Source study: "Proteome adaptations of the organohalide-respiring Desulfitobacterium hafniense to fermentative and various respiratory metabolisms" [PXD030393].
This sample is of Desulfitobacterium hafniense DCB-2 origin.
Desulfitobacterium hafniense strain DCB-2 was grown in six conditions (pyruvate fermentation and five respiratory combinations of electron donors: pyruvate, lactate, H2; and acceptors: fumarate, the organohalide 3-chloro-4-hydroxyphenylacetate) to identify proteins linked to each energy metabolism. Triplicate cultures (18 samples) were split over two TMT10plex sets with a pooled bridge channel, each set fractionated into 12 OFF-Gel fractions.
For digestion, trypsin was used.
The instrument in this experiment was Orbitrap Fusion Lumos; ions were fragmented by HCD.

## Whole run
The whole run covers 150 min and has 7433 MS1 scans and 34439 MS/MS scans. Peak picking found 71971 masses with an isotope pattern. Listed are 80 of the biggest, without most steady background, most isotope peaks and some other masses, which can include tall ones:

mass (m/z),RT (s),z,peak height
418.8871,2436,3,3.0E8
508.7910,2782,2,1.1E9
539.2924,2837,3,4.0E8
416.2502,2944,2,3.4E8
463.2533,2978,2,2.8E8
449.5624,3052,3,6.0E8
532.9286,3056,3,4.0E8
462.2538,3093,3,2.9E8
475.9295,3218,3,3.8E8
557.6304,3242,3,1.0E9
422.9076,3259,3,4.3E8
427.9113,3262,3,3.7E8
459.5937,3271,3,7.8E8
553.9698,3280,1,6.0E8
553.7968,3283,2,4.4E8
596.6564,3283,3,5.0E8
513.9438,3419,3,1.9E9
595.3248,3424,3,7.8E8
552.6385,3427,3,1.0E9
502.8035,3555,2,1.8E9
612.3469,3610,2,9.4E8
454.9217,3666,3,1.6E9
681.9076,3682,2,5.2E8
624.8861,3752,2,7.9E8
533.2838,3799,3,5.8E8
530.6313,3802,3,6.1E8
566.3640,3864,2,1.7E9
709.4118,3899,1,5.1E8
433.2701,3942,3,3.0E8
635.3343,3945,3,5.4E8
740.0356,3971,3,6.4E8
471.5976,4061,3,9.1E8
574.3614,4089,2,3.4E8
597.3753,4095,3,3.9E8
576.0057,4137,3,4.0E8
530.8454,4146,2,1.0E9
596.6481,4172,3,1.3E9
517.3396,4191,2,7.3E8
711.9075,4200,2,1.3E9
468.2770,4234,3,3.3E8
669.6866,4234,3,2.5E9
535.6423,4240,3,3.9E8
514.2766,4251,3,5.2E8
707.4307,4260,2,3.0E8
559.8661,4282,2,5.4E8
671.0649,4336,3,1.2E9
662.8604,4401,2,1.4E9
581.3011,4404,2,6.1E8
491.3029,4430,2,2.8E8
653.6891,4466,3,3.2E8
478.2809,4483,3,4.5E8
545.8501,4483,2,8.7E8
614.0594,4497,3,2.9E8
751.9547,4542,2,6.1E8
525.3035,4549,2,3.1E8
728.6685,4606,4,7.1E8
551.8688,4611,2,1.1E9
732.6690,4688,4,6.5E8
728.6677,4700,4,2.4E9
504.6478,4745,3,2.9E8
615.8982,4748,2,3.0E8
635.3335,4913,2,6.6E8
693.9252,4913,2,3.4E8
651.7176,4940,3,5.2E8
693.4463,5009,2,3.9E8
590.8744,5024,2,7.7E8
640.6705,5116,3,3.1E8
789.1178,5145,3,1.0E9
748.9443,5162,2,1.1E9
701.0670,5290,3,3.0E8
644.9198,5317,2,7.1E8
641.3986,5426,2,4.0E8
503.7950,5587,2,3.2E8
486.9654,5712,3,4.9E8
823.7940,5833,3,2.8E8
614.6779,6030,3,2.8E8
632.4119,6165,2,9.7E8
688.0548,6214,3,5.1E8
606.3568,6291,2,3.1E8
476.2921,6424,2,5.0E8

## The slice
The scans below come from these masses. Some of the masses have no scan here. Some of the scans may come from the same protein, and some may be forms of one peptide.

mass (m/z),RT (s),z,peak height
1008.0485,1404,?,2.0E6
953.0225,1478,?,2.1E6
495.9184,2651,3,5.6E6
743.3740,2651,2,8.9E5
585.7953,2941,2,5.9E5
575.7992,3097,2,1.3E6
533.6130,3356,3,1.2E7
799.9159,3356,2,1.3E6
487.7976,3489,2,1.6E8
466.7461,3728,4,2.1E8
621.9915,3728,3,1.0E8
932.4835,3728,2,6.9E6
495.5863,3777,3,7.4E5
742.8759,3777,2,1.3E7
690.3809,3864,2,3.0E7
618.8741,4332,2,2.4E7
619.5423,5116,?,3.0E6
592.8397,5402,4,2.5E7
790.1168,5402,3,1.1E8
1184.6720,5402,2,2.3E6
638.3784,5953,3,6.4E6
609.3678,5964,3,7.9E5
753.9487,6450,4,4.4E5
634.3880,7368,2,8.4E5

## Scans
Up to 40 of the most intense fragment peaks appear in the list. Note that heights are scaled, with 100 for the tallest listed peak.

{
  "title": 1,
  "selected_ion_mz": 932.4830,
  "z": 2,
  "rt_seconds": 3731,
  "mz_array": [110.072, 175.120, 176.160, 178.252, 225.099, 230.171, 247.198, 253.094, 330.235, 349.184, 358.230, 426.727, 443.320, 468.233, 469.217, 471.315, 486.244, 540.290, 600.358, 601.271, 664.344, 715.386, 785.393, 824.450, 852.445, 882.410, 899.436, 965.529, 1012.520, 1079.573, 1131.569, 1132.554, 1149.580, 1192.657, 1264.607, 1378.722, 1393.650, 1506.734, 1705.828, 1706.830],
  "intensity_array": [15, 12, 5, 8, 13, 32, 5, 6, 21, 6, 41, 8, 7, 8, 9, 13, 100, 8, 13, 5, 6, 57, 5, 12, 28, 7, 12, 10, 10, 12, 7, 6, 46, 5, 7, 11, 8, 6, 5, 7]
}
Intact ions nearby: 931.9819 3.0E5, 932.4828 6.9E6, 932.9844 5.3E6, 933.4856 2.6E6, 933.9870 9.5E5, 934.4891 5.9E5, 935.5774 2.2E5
First choice: (tmt)-QIEDHINLADHSSR
Certainty: 0.99
Alternative assignments: none in contention
Annotated peaks: 486.244 is y4 | 715.386 is b4 | 1149.580 is y10 | 358.230 is b1 | 230.171 is tag ion | 852.445 is b5 | 330.235 is a1 | 110.072 is immonium H | 225.099 is internal HS | 600.358 is b3 | 471.315 is b2 | 899.436 is y8 | 824.450 is a5 | 1079.573 is b7 | 175.120 is y1 | 1378.722 is b10 | 965.529 is b6 | 1012.520 is y9 | 469.217 is y4-NH3 | 540.290 is b7 2+ | 468.233 is y4-H2O | 1393.650 is y12 | 1131.569 is y10-H2O | 882.410 is y8-NH3 | 1264.607 is y11 | 443.320 is a2 | 253.094 is internal DH | 1506.734 is y13 | 1132.554 is y10-NH3 | 349.184 is y3 | 1192.657 is b8 | 601.271 is y5 | 785.393 is y7

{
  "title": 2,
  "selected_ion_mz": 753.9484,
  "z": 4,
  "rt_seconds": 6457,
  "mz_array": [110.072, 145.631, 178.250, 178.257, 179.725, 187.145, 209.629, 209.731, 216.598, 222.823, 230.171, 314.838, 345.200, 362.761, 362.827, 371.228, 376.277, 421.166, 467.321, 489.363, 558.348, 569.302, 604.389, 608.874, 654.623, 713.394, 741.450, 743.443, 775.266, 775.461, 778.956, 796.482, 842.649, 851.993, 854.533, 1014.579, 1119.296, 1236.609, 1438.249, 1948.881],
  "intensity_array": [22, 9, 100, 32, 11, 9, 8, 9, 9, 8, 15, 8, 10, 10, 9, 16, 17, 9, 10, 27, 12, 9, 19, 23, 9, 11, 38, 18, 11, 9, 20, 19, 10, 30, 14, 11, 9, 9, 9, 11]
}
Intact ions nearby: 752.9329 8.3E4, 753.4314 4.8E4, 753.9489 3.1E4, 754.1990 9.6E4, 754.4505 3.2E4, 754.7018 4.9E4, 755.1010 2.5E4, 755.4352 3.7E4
First choice: (tmt)-K(tmt)LAEQSTLSSAQIETIIHDIK(tmt)
Certainty: 0.90
Alternative assignments: none in contention
Annotated peaks: 741.450 is y4 | 851.993 is b12 2+ | 489.363 is y2 | 608.874 is b7 2+ | 110.072 is immonium H | 778.956 is b11-H2O 2+ | 604.389 is y3 | 743.443 is b10-H2O 2+ | 376.277 is y1 | 371.228 is y4 2+ | 230.171 is tag ion | 854.533 is y5 | 558.348 is b6 2+ | 1014.579 is b15-H2O 2+

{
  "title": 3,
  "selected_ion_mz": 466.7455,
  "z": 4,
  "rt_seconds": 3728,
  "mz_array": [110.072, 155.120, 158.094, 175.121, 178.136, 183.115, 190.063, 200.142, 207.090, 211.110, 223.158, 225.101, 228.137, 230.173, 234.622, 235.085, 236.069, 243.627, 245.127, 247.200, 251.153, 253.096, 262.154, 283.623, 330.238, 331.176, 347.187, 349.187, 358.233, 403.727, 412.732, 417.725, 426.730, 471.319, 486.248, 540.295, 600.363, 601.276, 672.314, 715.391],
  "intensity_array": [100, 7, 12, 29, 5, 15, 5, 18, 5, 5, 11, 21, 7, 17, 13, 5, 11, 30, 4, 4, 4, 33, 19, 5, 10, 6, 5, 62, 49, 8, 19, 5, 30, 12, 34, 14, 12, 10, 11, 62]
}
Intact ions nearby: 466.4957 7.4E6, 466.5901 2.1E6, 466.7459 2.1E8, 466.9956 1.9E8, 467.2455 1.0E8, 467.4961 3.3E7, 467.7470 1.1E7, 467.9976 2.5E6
The same neutral mass as scan 1, at another charge and at about the same time. Shared peaks include scan 1's b2, b3, b4, b7 2+, y1, y3, y4 and y5.
First choice: (tmt)-QIEDHINLADHSSR
Certainty: 0.99
Alternative assignments: none in contention
Annotated peaks: 110.072 is immonium H | 349.187 is y3 | 715.391 is b4 | 358.233 is b1 | 486.248 is y4 | 253.096 is internal DH | 243.627 is y4 2+ | 426.730 is b5 2+ | 175.121 is y1 | 225.101 is internal HS | 262.154 is y2 | 200.142 is internal IN-CO | 230.173 is tag ion | 540.295 is b7 2+ | 234.622 is y4-H2O 2+ | 471.319 is b2 | 158.094 is y1-NH3 | 600.363 is b3 | 223.158 is internal HI-CO | 672.314 is y6 | 330.238 is a1 | 601.276 is y5 | 228.137 is internal IN | 331.176 is y3-H2O | 417.725 is b5-H2O 2+ | 207.090 is internal HS-H2O | 251.153 is internal HI | 245.127 is y2-NH3

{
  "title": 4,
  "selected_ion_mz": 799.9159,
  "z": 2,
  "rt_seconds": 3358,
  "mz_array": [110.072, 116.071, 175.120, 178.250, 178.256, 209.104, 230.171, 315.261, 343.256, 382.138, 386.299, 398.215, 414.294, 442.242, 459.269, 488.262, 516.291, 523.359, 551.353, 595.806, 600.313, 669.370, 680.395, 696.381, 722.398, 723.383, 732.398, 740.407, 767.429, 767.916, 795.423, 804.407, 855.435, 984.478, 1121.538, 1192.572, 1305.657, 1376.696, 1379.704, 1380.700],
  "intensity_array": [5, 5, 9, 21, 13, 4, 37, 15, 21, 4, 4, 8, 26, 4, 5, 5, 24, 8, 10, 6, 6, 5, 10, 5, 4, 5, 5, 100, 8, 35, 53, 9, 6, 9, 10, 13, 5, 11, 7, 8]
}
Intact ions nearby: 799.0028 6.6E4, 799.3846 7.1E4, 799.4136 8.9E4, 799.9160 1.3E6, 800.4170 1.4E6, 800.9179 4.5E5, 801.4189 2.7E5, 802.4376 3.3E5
First choice: (tmt)-LAHEDPTM(ox)NVAR
Certainty: 0.85
Alternative assignments: (tmt)-LAHEDP(ox)TMNVAR 0.10
Annotated peaks for the leading candidate: 740.407 is y7-CH4SO | 795.423 is b5 | 230.171 is tag ion | 767.916 is precursor-CH4SO 2+ | 414.294 is b2 | 343.256 is b1 | 315.261 is a1 | 1192.572 is y11-CH4SO | 551.353 is b3 | 1121.538 is y10-CH4SO | 680.395 is b4 | 984.478 is y9-CH4SO | 175.120 is y1 | 804.407 is y7 | 767.429 is a5 | 523.359 is a3 | 855.435 is y8-CH4SO | 488.262 is b7-H2O 2+ | 459.269 is y4 | 110.072 is immonium H | 386.299 is a2 | 382.138 is internal HED | 442.242 is y4-NH3

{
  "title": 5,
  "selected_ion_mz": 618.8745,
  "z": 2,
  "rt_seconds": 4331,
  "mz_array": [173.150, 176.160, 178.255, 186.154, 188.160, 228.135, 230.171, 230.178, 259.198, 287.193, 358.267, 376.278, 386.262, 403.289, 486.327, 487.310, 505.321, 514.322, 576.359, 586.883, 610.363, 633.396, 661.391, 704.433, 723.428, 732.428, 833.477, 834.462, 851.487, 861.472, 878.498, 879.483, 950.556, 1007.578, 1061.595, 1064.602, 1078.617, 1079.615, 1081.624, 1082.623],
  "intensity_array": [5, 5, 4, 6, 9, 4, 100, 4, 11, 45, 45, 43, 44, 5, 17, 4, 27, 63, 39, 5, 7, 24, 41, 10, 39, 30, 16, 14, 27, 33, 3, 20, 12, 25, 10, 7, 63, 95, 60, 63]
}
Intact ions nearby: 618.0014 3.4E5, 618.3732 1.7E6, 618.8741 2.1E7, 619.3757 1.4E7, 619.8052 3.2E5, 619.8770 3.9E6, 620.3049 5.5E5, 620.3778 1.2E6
First choice: (tmt)-GVQFAEK(tmt)
Certainty: 0.99
Alternative assignments: none in contention
Annotated peaks: 230.171 is tag ion | 514.322 is b3 | 287.193 is b1 | 358.267 is a2 | 386.262 is b2 | 376.278 is y1 | 661.391 is b4 | 723.428 is y4 | 576.359 is y3 | 861.472 is b6 | 732.428 is b5 | 505.321 is y2 | 851.487 is y5 | 633.396 is a4 | 486.327 is a3 | 833.477 is y5-H2O | 834.462 is y5-NH3 | 950.556 is y6 | 259.198 is a1 | 704.433 is a5 | 610.363 is precursor-NH3 2+ | 228.135 is internal VQ | 487.310 is y2-H2O

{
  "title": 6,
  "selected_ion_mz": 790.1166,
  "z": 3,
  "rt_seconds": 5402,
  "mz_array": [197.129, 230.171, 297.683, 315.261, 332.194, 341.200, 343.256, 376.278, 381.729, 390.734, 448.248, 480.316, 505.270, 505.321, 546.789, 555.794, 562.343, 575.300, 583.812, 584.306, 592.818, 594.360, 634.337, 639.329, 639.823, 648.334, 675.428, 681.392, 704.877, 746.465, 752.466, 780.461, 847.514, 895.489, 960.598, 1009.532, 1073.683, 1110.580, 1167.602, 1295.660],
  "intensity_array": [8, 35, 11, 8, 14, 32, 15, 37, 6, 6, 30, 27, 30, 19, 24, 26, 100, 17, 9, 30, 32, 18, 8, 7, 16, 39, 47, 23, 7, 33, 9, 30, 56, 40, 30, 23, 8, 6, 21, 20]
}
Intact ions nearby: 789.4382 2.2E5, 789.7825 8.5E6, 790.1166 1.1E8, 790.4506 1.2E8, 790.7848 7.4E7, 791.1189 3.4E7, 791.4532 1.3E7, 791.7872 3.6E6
First choice: (tmt)-IHNSVDNTGQIITALGEK(tmt)
Certainty: 0.99
Alternative assignments: none in contention
Annotated peaks: 562.343 is y3 | 847.514 is y6 | 675.428 is y4 | 895.489 is b6 | 648.334 is b10 2+ | 376.278 is y1 | 230.171 is tag ion | 746.465 is y5 | 341.200 is b4 2+ | 505.270 is b7 2+ | 448.248 is b6 2+ | 960.598 is y7 | 584.306 is b9 2+ | 780.461 is b5 | 480.316 is b2 | 555.794 is b8 2+ | 546.789 is b8-H2O 2+ | 1009.532 is b7 | 681.392 is b4 | 1167.602 is b9 | 1295.660 is b10 | 505.321 is y2 | 594.360 is b3 | 575.300 is b9-H2O 2+ | 639.823 is b10-NH3 2+ | 343.256 is b1 | 332.194 is b4-H2O 2+ | 297.683 is b3 2+ | 752.466 is a5 | 1073.683 is y8 | 315.261 is a1 | 639.329 is b10-H2O 2+ | 704.877 is b11 2+ | 381.729 is b5-H2O 2+ | 1110.580 is b8 | 390.734 is b5 2+

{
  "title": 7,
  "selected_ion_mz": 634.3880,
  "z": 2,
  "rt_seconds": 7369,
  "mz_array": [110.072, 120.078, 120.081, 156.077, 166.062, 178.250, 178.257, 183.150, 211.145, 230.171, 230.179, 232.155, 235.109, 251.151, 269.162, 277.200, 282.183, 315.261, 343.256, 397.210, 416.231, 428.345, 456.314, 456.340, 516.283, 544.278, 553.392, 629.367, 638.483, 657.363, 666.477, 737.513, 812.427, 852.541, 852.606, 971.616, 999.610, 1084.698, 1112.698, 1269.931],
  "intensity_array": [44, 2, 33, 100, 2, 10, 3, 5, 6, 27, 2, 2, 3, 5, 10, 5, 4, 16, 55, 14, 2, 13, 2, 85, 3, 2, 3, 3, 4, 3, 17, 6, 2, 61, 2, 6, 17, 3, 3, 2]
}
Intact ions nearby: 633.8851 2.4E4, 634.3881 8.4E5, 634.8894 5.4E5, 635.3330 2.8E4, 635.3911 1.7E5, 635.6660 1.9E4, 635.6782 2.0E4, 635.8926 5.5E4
First choice: (tmt)-LIPLADFLH
Certainty: 0.99
Alternative assignments: none in contention
Annotated peaks: 156.077 is y1 | 456.340 is b2 | 852.541 is b6 | 343.256 is b1 | 110.072 is immonium H | 120.081 is immonium F | 230.171 is tag ion | 666.477 is b4 | 999.610 is b7 | 315.261 is a1 | 397.210 is internal PLAD | 428.345 is a2 | 269.162 is y2 | 737.513 is b5 | 971.616 is a7 | 211.145 is internal IP | 183.150 is internal IP-CO | 251.151 is y2-H2O | 282.183 is internal PLA | 638.483 is a4 | 1112.698 is b8 | 553.392 is b3 | 657.363 is internal PLADFL | 1084.698 is a8 | 544.278 is internal PLADF | 812.427 is y7 | 416.231 is y3

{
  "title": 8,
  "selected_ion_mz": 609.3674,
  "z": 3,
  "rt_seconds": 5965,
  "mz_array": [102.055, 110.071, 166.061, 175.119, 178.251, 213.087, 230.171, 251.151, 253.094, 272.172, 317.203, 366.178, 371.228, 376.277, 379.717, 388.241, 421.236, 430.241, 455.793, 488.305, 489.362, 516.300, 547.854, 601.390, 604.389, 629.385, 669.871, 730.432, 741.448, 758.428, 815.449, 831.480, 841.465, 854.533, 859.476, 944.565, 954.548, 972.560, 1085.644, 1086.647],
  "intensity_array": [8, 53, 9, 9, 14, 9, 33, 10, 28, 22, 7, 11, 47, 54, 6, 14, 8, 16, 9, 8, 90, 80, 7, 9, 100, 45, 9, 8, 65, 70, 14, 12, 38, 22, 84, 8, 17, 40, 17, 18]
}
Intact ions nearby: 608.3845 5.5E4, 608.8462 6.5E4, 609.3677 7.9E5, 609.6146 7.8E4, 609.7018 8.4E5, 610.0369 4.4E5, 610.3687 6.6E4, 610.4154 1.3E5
Compared with scan 2, this peptide measures about 1186.68 Da lighter. Shared peaks include that scan's y1, y2, y3, y4, y4 2+ and y5.
First choice: (tmt)-SAQIETIIHDIK(tmt)
Certainty: 0.99
Alternative assignments: none in contention
Annotated peaks: 604.389 is y3 | 489.362 is y2 | 859.476 is b6 | 516.300 is b3 | 758.428 is b5 | 741.448 is y4 | 376.277 is y1 | 110.071 is immonium H | 371.228 is y4 2+ | 629.385 is b4 | 972.560 is b7 | 841.465 is b6-H2O | 230.171 is tag ion | 253.094 is internal HD | 854.533 is y5 | 1086.647 is b8 M+1 | 1085.644 is b8 | 954.548 is b7-H2O | 388.241 is b2 | 831.480 is a6 | 366.178 is internal IHD | 251.151 is internal IH | 601.390 is a4 | 488.305 is a3 | 730.432 is a5 | 944.565 is a7 | 102.055 is immonium E | 317.203 is b1

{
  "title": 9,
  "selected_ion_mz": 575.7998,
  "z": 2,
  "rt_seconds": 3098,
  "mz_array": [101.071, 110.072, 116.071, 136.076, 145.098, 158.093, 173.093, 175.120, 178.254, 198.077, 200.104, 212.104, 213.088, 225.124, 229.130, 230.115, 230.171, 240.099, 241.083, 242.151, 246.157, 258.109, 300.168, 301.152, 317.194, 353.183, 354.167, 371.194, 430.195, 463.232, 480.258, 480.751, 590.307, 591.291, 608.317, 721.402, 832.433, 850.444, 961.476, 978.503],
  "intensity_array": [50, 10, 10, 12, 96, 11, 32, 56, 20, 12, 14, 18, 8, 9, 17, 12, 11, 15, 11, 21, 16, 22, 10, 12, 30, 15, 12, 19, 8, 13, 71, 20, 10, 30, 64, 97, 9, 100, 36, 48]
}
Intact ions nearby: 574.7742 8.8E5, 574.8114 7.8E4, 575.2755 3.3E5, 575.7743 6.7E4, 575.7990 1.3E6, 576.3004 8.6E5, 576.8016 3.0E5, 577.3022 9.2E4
First choice: TAQELQYAAR
Certainty: 0.99
Alternative assignments: none in contention
Annotated peaks: 850.444 is y7 | 721.402 is y6 | 145.098 is a2 | 480.258 is y4 | 608.317 is y5 | 175.120 is y1 | 101.071 is immonium Q | 978.503 is y8 | 961.476 is y8-NH3 | 173.093 is b2 | 317.194 is y3 | 591.291 is y5-NH3 | 258.109 is internal QE | 242.151 is internal LQ | 480.751 is y8-H2O 2+ | 371.194 is internal QEL | 229.130 is y2-NH3 | 246.157 is y2 | 240.099 is internal QE-H2O | 353.183 is internal QEL-H2O | 200.104 is internal AQ | 463.232 is y4-NH3 | 230.115 is internal QE-CO | 301.152 is b3 | 136.076 is immonium Y | 158.093 is y1-NH3 | 300.168 is y3-NH3 | 832.433 is y7-H2O | 430.195 is b4

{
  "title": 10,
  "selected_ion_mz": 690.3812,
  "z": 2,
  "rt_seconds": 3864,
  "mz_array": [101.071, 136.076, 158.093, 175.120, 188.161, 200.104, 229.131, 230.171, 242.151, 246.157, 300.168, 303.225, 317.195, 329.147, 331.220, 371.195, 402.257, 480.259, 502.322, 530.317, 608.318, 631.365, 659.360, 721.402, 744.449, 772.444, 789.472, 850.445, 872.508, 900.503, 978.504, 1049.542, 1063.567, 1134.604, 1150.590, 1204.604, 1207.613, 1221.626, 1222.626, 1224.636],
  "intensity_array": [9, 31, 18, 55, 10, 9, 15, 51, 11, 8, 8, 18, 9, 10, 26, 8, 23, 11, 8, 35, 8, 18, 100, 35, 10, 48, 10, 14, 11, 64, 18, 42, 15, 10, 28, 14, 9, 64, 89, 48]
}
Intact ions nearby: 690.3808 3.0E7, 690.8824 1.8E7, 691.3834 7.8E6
Against scan 9, this peptide measures about 229.16 Da heavier. Recurring here: that scan's y1, y2, y3, y4, y5, y6, y7 and y8. Moved by the same mass: scan 9's b2 to 402.257, b3 to 530.317, b4 to 659.360.
First choice: (tmt)-TAQELQYAAR
Certainty: 0.99
Alternative assignments: none in contention
Annotated peaks: 659.360 is b4 | 900.503 is b6 | 175.120 is y1 | 230.171 is tag ion | 772.444 is b5 | 1049.542 is y9 | 530.317 is b3 | 721.402 is y6 | 136.076 is immonium Y | 331.220 is b1 | 402.257 is b2 | 978.504 is y8 | 631.365 is a4 | 158.093 is y1-NH3 | 303.225 is a1 | 229.131 is y2-NH3 | 1063.567 is b7 | 850.445 is y7 | 480.259 is y4 | 872.508 is a6 | 242.151 is internal LQ | 329.147 is internal AQE | 1134.604 is b8 | 744.449 is a5 | 200.104 is internal AQ | 317.195 is y3 | 101.071 is immonium Q | 371.195 is internal QEL | 300.168 is y3-NH3 | 246.157 is y2 | 608.318 is y5 | 502.322 is a3

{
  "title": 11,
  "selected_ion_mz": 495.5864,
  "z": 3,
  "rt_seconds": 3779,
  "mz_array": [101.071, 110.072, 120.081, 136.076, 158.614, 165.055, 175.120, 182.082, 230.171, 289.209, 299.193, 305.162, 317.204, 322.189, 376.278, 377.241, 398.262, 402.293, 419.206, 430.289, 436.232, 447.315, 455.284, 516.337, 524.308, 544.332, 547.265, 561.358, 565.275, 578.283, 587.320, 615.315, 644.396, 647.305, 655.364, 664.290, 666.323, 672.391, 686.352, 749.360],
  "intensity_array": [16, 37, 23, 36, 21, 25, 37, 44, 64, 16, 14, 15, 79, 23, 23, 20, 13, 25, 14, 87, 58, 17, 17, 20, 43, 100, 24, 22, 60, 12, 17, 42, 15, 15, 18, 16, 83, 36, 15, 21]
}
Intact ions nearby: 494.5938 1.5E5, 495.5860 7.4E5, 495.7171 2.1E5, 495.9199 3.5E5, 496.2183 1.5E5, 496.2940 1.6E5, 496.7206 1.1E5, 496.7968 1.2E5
First choice: (tmt)-SLNQM(ox)TENFR
Certainty: 0.99
Alternative assignments: none in contention
Annotated peaks: 544.332 is b3 | 430.289 is b2 | 666.323 is y5 | 317.204 is b1 | 230.171 is tag ion | 565.275 is y4 | 436.232 is y3 | 175.120 is y1 | 672.391 is b4 | 402.293 is a2 | 547.265 is y4-H2O | 120.081 is immonium F | 322.189 is y2 | 749.360 is y6-CH4SO | 516.337 is a3 | 655.364 is b4-NH3 | 289.209 is a1 | 101.071 is immonium Q | 305.162 is y2-NH3 | 644.396 is a4 | 419.206 is y3-NH3

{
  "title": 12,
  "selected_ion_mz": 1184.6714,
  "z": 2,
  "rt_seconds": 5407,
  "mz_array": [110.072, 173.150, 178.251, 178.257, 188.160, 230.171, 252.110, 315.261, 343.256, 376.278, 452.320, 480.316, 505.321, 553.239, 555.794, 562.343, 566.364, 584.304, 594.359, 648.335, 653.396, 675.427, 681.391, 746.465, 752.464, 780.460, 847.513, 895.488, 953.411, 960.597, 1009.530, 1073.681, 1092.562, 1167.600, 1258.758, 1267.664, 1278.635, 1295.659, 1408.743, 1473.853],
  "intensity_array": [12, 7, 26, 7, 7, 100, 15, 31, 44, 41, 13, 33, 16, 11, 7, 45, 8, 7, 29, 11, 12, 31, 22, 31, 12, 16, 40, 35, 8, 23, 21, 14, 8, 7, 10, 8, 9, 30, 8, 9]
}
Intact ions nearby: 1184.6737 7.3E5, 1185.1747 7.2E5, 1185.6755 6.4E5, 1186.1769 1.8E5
Same neutral mass as scan 6, in a different charge state and at about the same time. Shared peaks include that scan's y1, y2, y3, y4, y5, y6, y7 and y8.
First choice: (tmt)-IHNSVDNTGQIITALGEK(tmt)
Certainty: 0.99
Alternative assignments: none in contention
Annotated peaks: 230.171 is tag ion | 562.343 is y3 | 343.256 is b1 | 376.278 is y1 | 847.513 is y6 | 895.488 is b6 | 480.316 is b2 | 315.261 is a1 | 746.465 is y5 | 675.427 is y4 | 1295.659 is b10 | 594.359 is b3 | 960.597 is y7 | 681.391 is b4 | 1009.530 is b7 | 780.460 is b5 | 505.321 is y2 | 252.110 is internal HN | 1073.681 is y8 | 452.320 is a2 | 653.396 is a4 | 110.072 is immonium H | 752.464 is a5 | 648.335 is b10 2+ | 1258.758 is y10 | 1473.853 is y12 | 1278.635 is b10-NH3 | 566.364 is a3 | 1267.664 is a10 | 1408.743 is b11 | 1092.562 is b8-H2O | 584.304 is b9 2+ | 1167.600 is b9

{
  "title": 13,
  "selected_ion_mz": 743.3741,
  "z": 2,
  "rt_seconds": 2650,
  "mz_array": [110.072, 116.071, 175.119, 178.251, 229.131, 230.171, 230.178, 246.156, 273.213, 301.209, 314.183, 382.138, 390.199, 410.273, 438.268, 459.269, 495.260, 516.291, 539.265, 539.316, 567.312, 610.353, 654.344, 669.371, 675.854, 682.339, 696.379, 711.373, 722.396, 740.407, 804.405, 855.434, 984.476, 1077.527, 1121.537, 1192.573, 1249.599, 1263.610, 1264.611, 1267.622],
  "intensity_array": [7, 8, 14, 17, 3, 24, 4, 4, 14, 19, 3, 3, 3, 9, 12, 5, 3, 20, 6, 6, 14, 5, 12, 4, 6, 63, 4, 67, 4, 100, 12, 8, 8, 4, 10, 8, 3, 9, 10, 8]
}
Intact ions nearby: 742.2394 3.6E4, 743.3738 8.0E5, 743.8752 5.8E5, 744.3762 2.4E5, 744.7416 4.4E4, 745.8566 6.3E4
Relative to scan 4, the neutral mass is about 113.08 Da lighter. The peaks in common include scan 4's y1, y4 and y7. Shifted by that mass: scan 4's b2 to 301.209 (b1 here), b3 to 438.268 (b2 here), b4 to 567.312 (b3 here), b5 to 682.339 (b4 here).
First choice: (tmt)-AHEDPTM(ox)NVAR
Certainty: 0.98
Alternative assignments: none in contention
Annotated peaks: 740.407 is y7-CH4SO | 711.373 is precursor-CH4SO 2+ | 682.339 is b4 | 230.171 is tag ion | 301.209 is b1 | 175.119 is y1 | 273.213 is a1 | 567.312 is b3 | 654.344 is a4 | 804.405 is y7 | 438.268 is b2 | 1121.537 is y10-CH4SO | 410.273 is a2 | 984.476 is y9-CH4SO | 855.434 is y8-CH4SO | 110.072 is immonium H | 539.316 is a3 | 459.269 is y4 | 1077.527 is b8-CH4SO | 246.156 is y2 | 390.199 is b5 2+ | 229.131 is y2-NH3 | 382.138 is internal HED

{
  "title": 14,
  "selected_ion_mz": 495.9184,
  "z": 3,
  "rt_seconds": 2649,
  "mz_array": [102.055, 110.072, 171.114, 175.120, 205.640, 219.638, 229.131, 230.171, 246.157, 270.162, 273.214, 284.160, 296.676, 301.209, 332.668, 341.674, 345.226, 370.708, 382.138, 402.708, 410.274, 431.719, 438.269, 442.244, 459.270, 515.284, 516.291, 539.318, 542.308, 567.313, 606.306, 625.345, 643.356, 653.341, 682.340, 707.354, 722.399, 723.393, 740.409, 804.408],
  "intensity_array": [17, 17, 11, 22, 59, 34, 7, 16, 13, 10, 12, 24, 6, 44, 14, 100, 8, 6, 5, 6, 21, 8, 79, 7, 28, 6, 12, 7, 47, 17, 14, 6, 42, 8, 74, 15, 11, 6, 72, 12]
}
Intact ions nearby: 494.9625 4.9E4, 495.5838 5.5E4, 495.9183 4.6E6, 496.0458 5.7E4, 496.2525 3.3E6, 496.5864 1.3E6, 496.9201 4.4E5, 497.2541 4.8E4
Same neutral mass as scan 13, in a different charge state and at about the same time. Shared peaks include that scan's b1, b2, b3, b4, y1, y2, y4 and y7.
First choice: (tmt)-AHEDPTM(ox)NVAR
Certainty: 0.99
Alternative assignments: none in contention
Annotated peaks: 341.674 is b4 2+ | 438.269 is b2 | 682.340 is b4 | 740.409 is y7-CH4SO | 542.308 is y5-CH4SO | 301.209 is b1 | 643.356 is y6-CH4SO | 219.638 is b2 2+ | 459.270 is y4 | 284.160 is b3 2+ | 175.120 is y1 | 410.274 is a2 | 102.055 is immonium E | 567.313 is b3 | 110.072 is immonium H | 230.171 is tag ion | 707.354 is y6 | 606.306 is y5 | 332.668 is b4-H2O 2+ | 246.157 is y2 | 273.214 is a1 | 804.408 is y7 | 171.114 is internal VA | 431.719 is b6-H2O 2+ | 345.226 is y3 | 229.131 is y2-NH3 | 442.244 is y4-NH3 | 539.318 is a3 | 402.708 is y7 2+ | 370.708 is y7-CH4SO 2+ | 382.138 is internal HED

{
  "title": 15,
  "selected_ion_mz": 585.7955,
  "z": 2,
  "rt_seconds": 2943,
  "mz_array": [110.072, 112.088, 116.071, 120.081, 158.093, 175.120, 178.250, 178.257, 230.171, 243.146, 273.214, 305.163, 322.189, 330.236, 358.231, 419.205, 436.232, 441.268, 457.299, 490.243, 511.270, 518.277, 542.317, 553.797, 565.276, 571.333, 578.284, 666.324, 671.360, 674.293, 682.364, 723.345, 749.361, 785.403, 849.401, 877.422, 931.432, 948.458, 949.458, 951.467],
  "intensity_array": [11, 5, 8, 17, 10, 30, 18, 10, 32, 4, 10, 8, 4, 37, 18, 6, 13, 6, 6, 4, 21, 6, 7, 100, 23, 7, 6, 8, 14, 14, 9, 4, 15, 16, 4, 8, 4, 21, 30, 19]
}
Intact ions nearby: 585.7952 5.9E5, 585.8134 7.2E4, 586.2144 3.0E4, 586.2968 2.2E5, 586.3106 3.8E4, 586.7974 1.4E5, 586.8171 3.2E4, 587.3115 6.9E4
Against scan 11, the neutral mass is about 314.16 Da lighter. Shared peaks include scan 11's y1, y2, y3, y4 and y5. Moved by the same mass: scan 11's b4 to 358.231 (b1 here).
First choice: (tmt)-QM(ox)TENFR
Certainty: 0.99
Alternative assignments: none in contention
Annotated peaks: 553.797 is precursor-CH4SO 2+ | 330.236 is a1 | 230.171 is tag ion | 175.120 is y1 | 565.276 is y4 | 358.231 is b1 | 120.081 is immonium F | 785.403 is b5-CH4SO | 749.361 is y6-CH4SO | 671.360 is b4-CH4SO | 436.232 is y3 | 158.093 is y1-NH3 | 305.163 is y2-NH3 | 666.324 is y5 | 542.317 is b3-CH4SO | 419.205 is y3-NH3 | 441.268 is b2-CH4SO | 112.088 is immonium R-NH3 | 322.189 is y2 | 849.401 is b5

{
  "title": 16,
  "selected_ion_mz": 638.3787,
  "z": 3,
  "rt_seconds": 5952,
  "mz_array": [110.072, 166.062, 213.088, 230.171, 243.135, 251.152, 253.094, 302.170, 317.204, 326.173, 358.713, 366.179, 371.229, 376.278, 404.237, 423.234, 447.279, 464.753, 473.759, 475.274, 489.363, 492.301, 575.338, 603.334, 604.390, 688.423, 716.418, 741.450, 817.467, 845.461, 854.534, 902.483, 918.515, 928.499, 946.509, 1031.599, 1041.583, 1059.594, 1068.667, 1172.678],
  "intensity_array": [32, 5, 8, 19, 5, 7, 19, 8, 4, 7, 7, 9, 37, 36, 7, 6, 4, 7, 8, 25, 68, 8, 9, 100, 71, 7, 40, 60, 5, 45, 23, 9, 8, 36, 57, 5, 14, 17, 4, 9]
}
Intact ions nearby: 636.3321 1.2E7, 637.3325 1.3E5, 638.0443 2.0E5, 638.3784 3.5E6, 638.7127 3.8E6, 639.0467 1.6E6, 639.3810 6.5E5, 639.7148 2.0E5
Against scan 8, the neutral mass is about 87.03 Da heavier. Recurring here: scan 8's b1, y1, y2, y3, y4, y4 2+ and y5. Moved by the same mass: that scan's b2 to 475.274 (b3 here), b3 to 603.334 (b4 here), b4 to 716.418 (b5 here), b5 to 845.461 (b6 here), b6 to 946.509 (b7 here).
First choice: (tmt)-SSAQIETIIHDIK(tmt)
Certainty: 0.99
Alternative assignments: none in contention
Annotated peaks: 603.334 is b4 | 604.390 is y3 | 489.363 is y2 | 741.450 is y4 | 946.509 is b7 | 845.461 is b6 | 716.418 is b5 | 371.229 is y4 2+ | 376.278 is y1 | 928.499 is b7-H2O | 110.072 is immonium H | 475.274 is b3 | 854.534 is y5 | 253.094 is internal HD | 230.171 is tag ion | 1059.594 is b8 | 1041.583 is b8-H2O | 575.338 is a4 | 366.179 is internal IHD | 1172.678 is b9 | 918.515 is a7 | 251.152 is internal IH | 404.237 is b2 | 688.423 is a5 | 1031.599 is a8 | 817.467 is a6 | 243.135 is internal IE | 1068.667 is y7 | 447.279 is a3 | 317.204 is b1

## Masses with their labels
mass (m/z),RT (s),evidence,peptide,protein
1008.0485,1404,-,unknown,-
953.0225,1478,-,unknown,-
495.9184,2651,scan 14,(tmt)-AHEDPTM(ox)NVAR,4-phytase (B8G1Z7)
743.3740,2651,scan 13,(tmt)-AHEDPTM(ox)NVAR,4-phytase (B8G1Z7)
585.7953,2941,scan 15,(tmt)-QM(ox)TENFR,Methyl-accepting chemotaxis sensory transducer (B8FVG5)
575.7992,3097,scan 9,TAQELQYAAR,Methyl-accepting chemotaxis sensory transducer (B8FVG5)
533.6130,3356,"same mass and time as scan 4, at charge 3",(tmt)-LAHEDPTM(ox)NVAR (site uncertain),4-phytase (B8G1Z7)
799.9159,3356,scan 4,(tmt)-LAHEDPTM(ox)NVAR (site uncertain),4-phytase (B8G1Z7)
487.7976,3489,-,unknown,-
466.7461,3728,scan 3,(tmt)-QIEDHINLADHSSR,Methyl-accepting chemotaxis sensory transducer (B8FVG5)
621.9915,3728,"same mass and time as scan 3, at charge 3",(tmt)-QIEDHINLADHSSR,Methyl-accepting chemotaxis sensory transducer (B8FVG5)
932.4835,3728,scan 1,(tmt)-QIEDHINLADHSSR,Methyl-accepting chemotaxis sensory transducer (B8FVG5)
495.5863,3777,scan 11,(tmt)-SLNQM(ox)TENFR,Methyl-accepting chemotaxis sensory transducer (B8FVG5)
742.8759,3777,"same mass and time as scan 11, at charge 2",(tmt)-SLNQM(ox)TENFR,Methyl-accepting chemotaxis sensory transducer (B8FVG5)
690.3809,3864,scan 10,(tmt)-TAQELQYAAR,Methyl-accepting chemotaxis sensory transducer (B8FVG5)
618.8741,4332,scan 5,(tmt)-GVQFAEK(tmt),Methyl-accepting chemotaxis sensory transducer (B8FVG5)
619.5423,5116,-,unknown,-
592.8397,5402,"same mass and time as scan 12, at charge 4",(tmt)-IHNSVDNTGQIITALGEK(tmt),Methyl-accepting chemotaxis sensory transducer (B8FVG5)
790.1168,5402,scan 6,(tmt)-IHNSVDNTGQIITALGEK(tmt),Methyl-accepting chemotaxis sensory transducer (B8FVG5)
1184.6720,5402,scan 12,(tmt)-IHNSVDNTGQIITALGEK(tmt),Methyl-accepting chemotaxis sensory transducer (B8FVG5)
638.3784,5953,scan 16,(tmt)-SSAQIETIIHDIK(tmt),Methyl-accepting chemotaxis sensory transducer (B8FVG5)
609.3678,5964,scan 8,(tmt)-SAQIETIIHDIK(tmt),Methyl-accepting chemotaxis sensory transducer (B8FVG5)
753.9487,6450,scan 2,(tmt)-K(tmt)LAEQSTLSSAQIETIIHDIK(tmt),Methyl-accepting chemotaxis sensory transducer (B8FVG5)
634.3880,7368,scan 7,(tmt)-LIPLADFLH,Tetratricopeptide TPR_2 repeat protein (B8FSE6)

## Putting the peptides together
- Scans 1, 2, 3, 5, 6, 8, 9, 10, 11, 12, 15 and 16: 9 peptides of Methyl-accepting chemotaxis sensory transducer (Dhaf_4362, B8FVG5). These scans cover residues 95-101, 126-135, 203-216, 239-256, 304-324 and 431-440 of its 445 residues.
- Scans 4, 13 and 14: 2 peptides of 4-phytase (Dhaf_0453, B8G1Z7). These scans cover residues 441-452 of its 526 residues.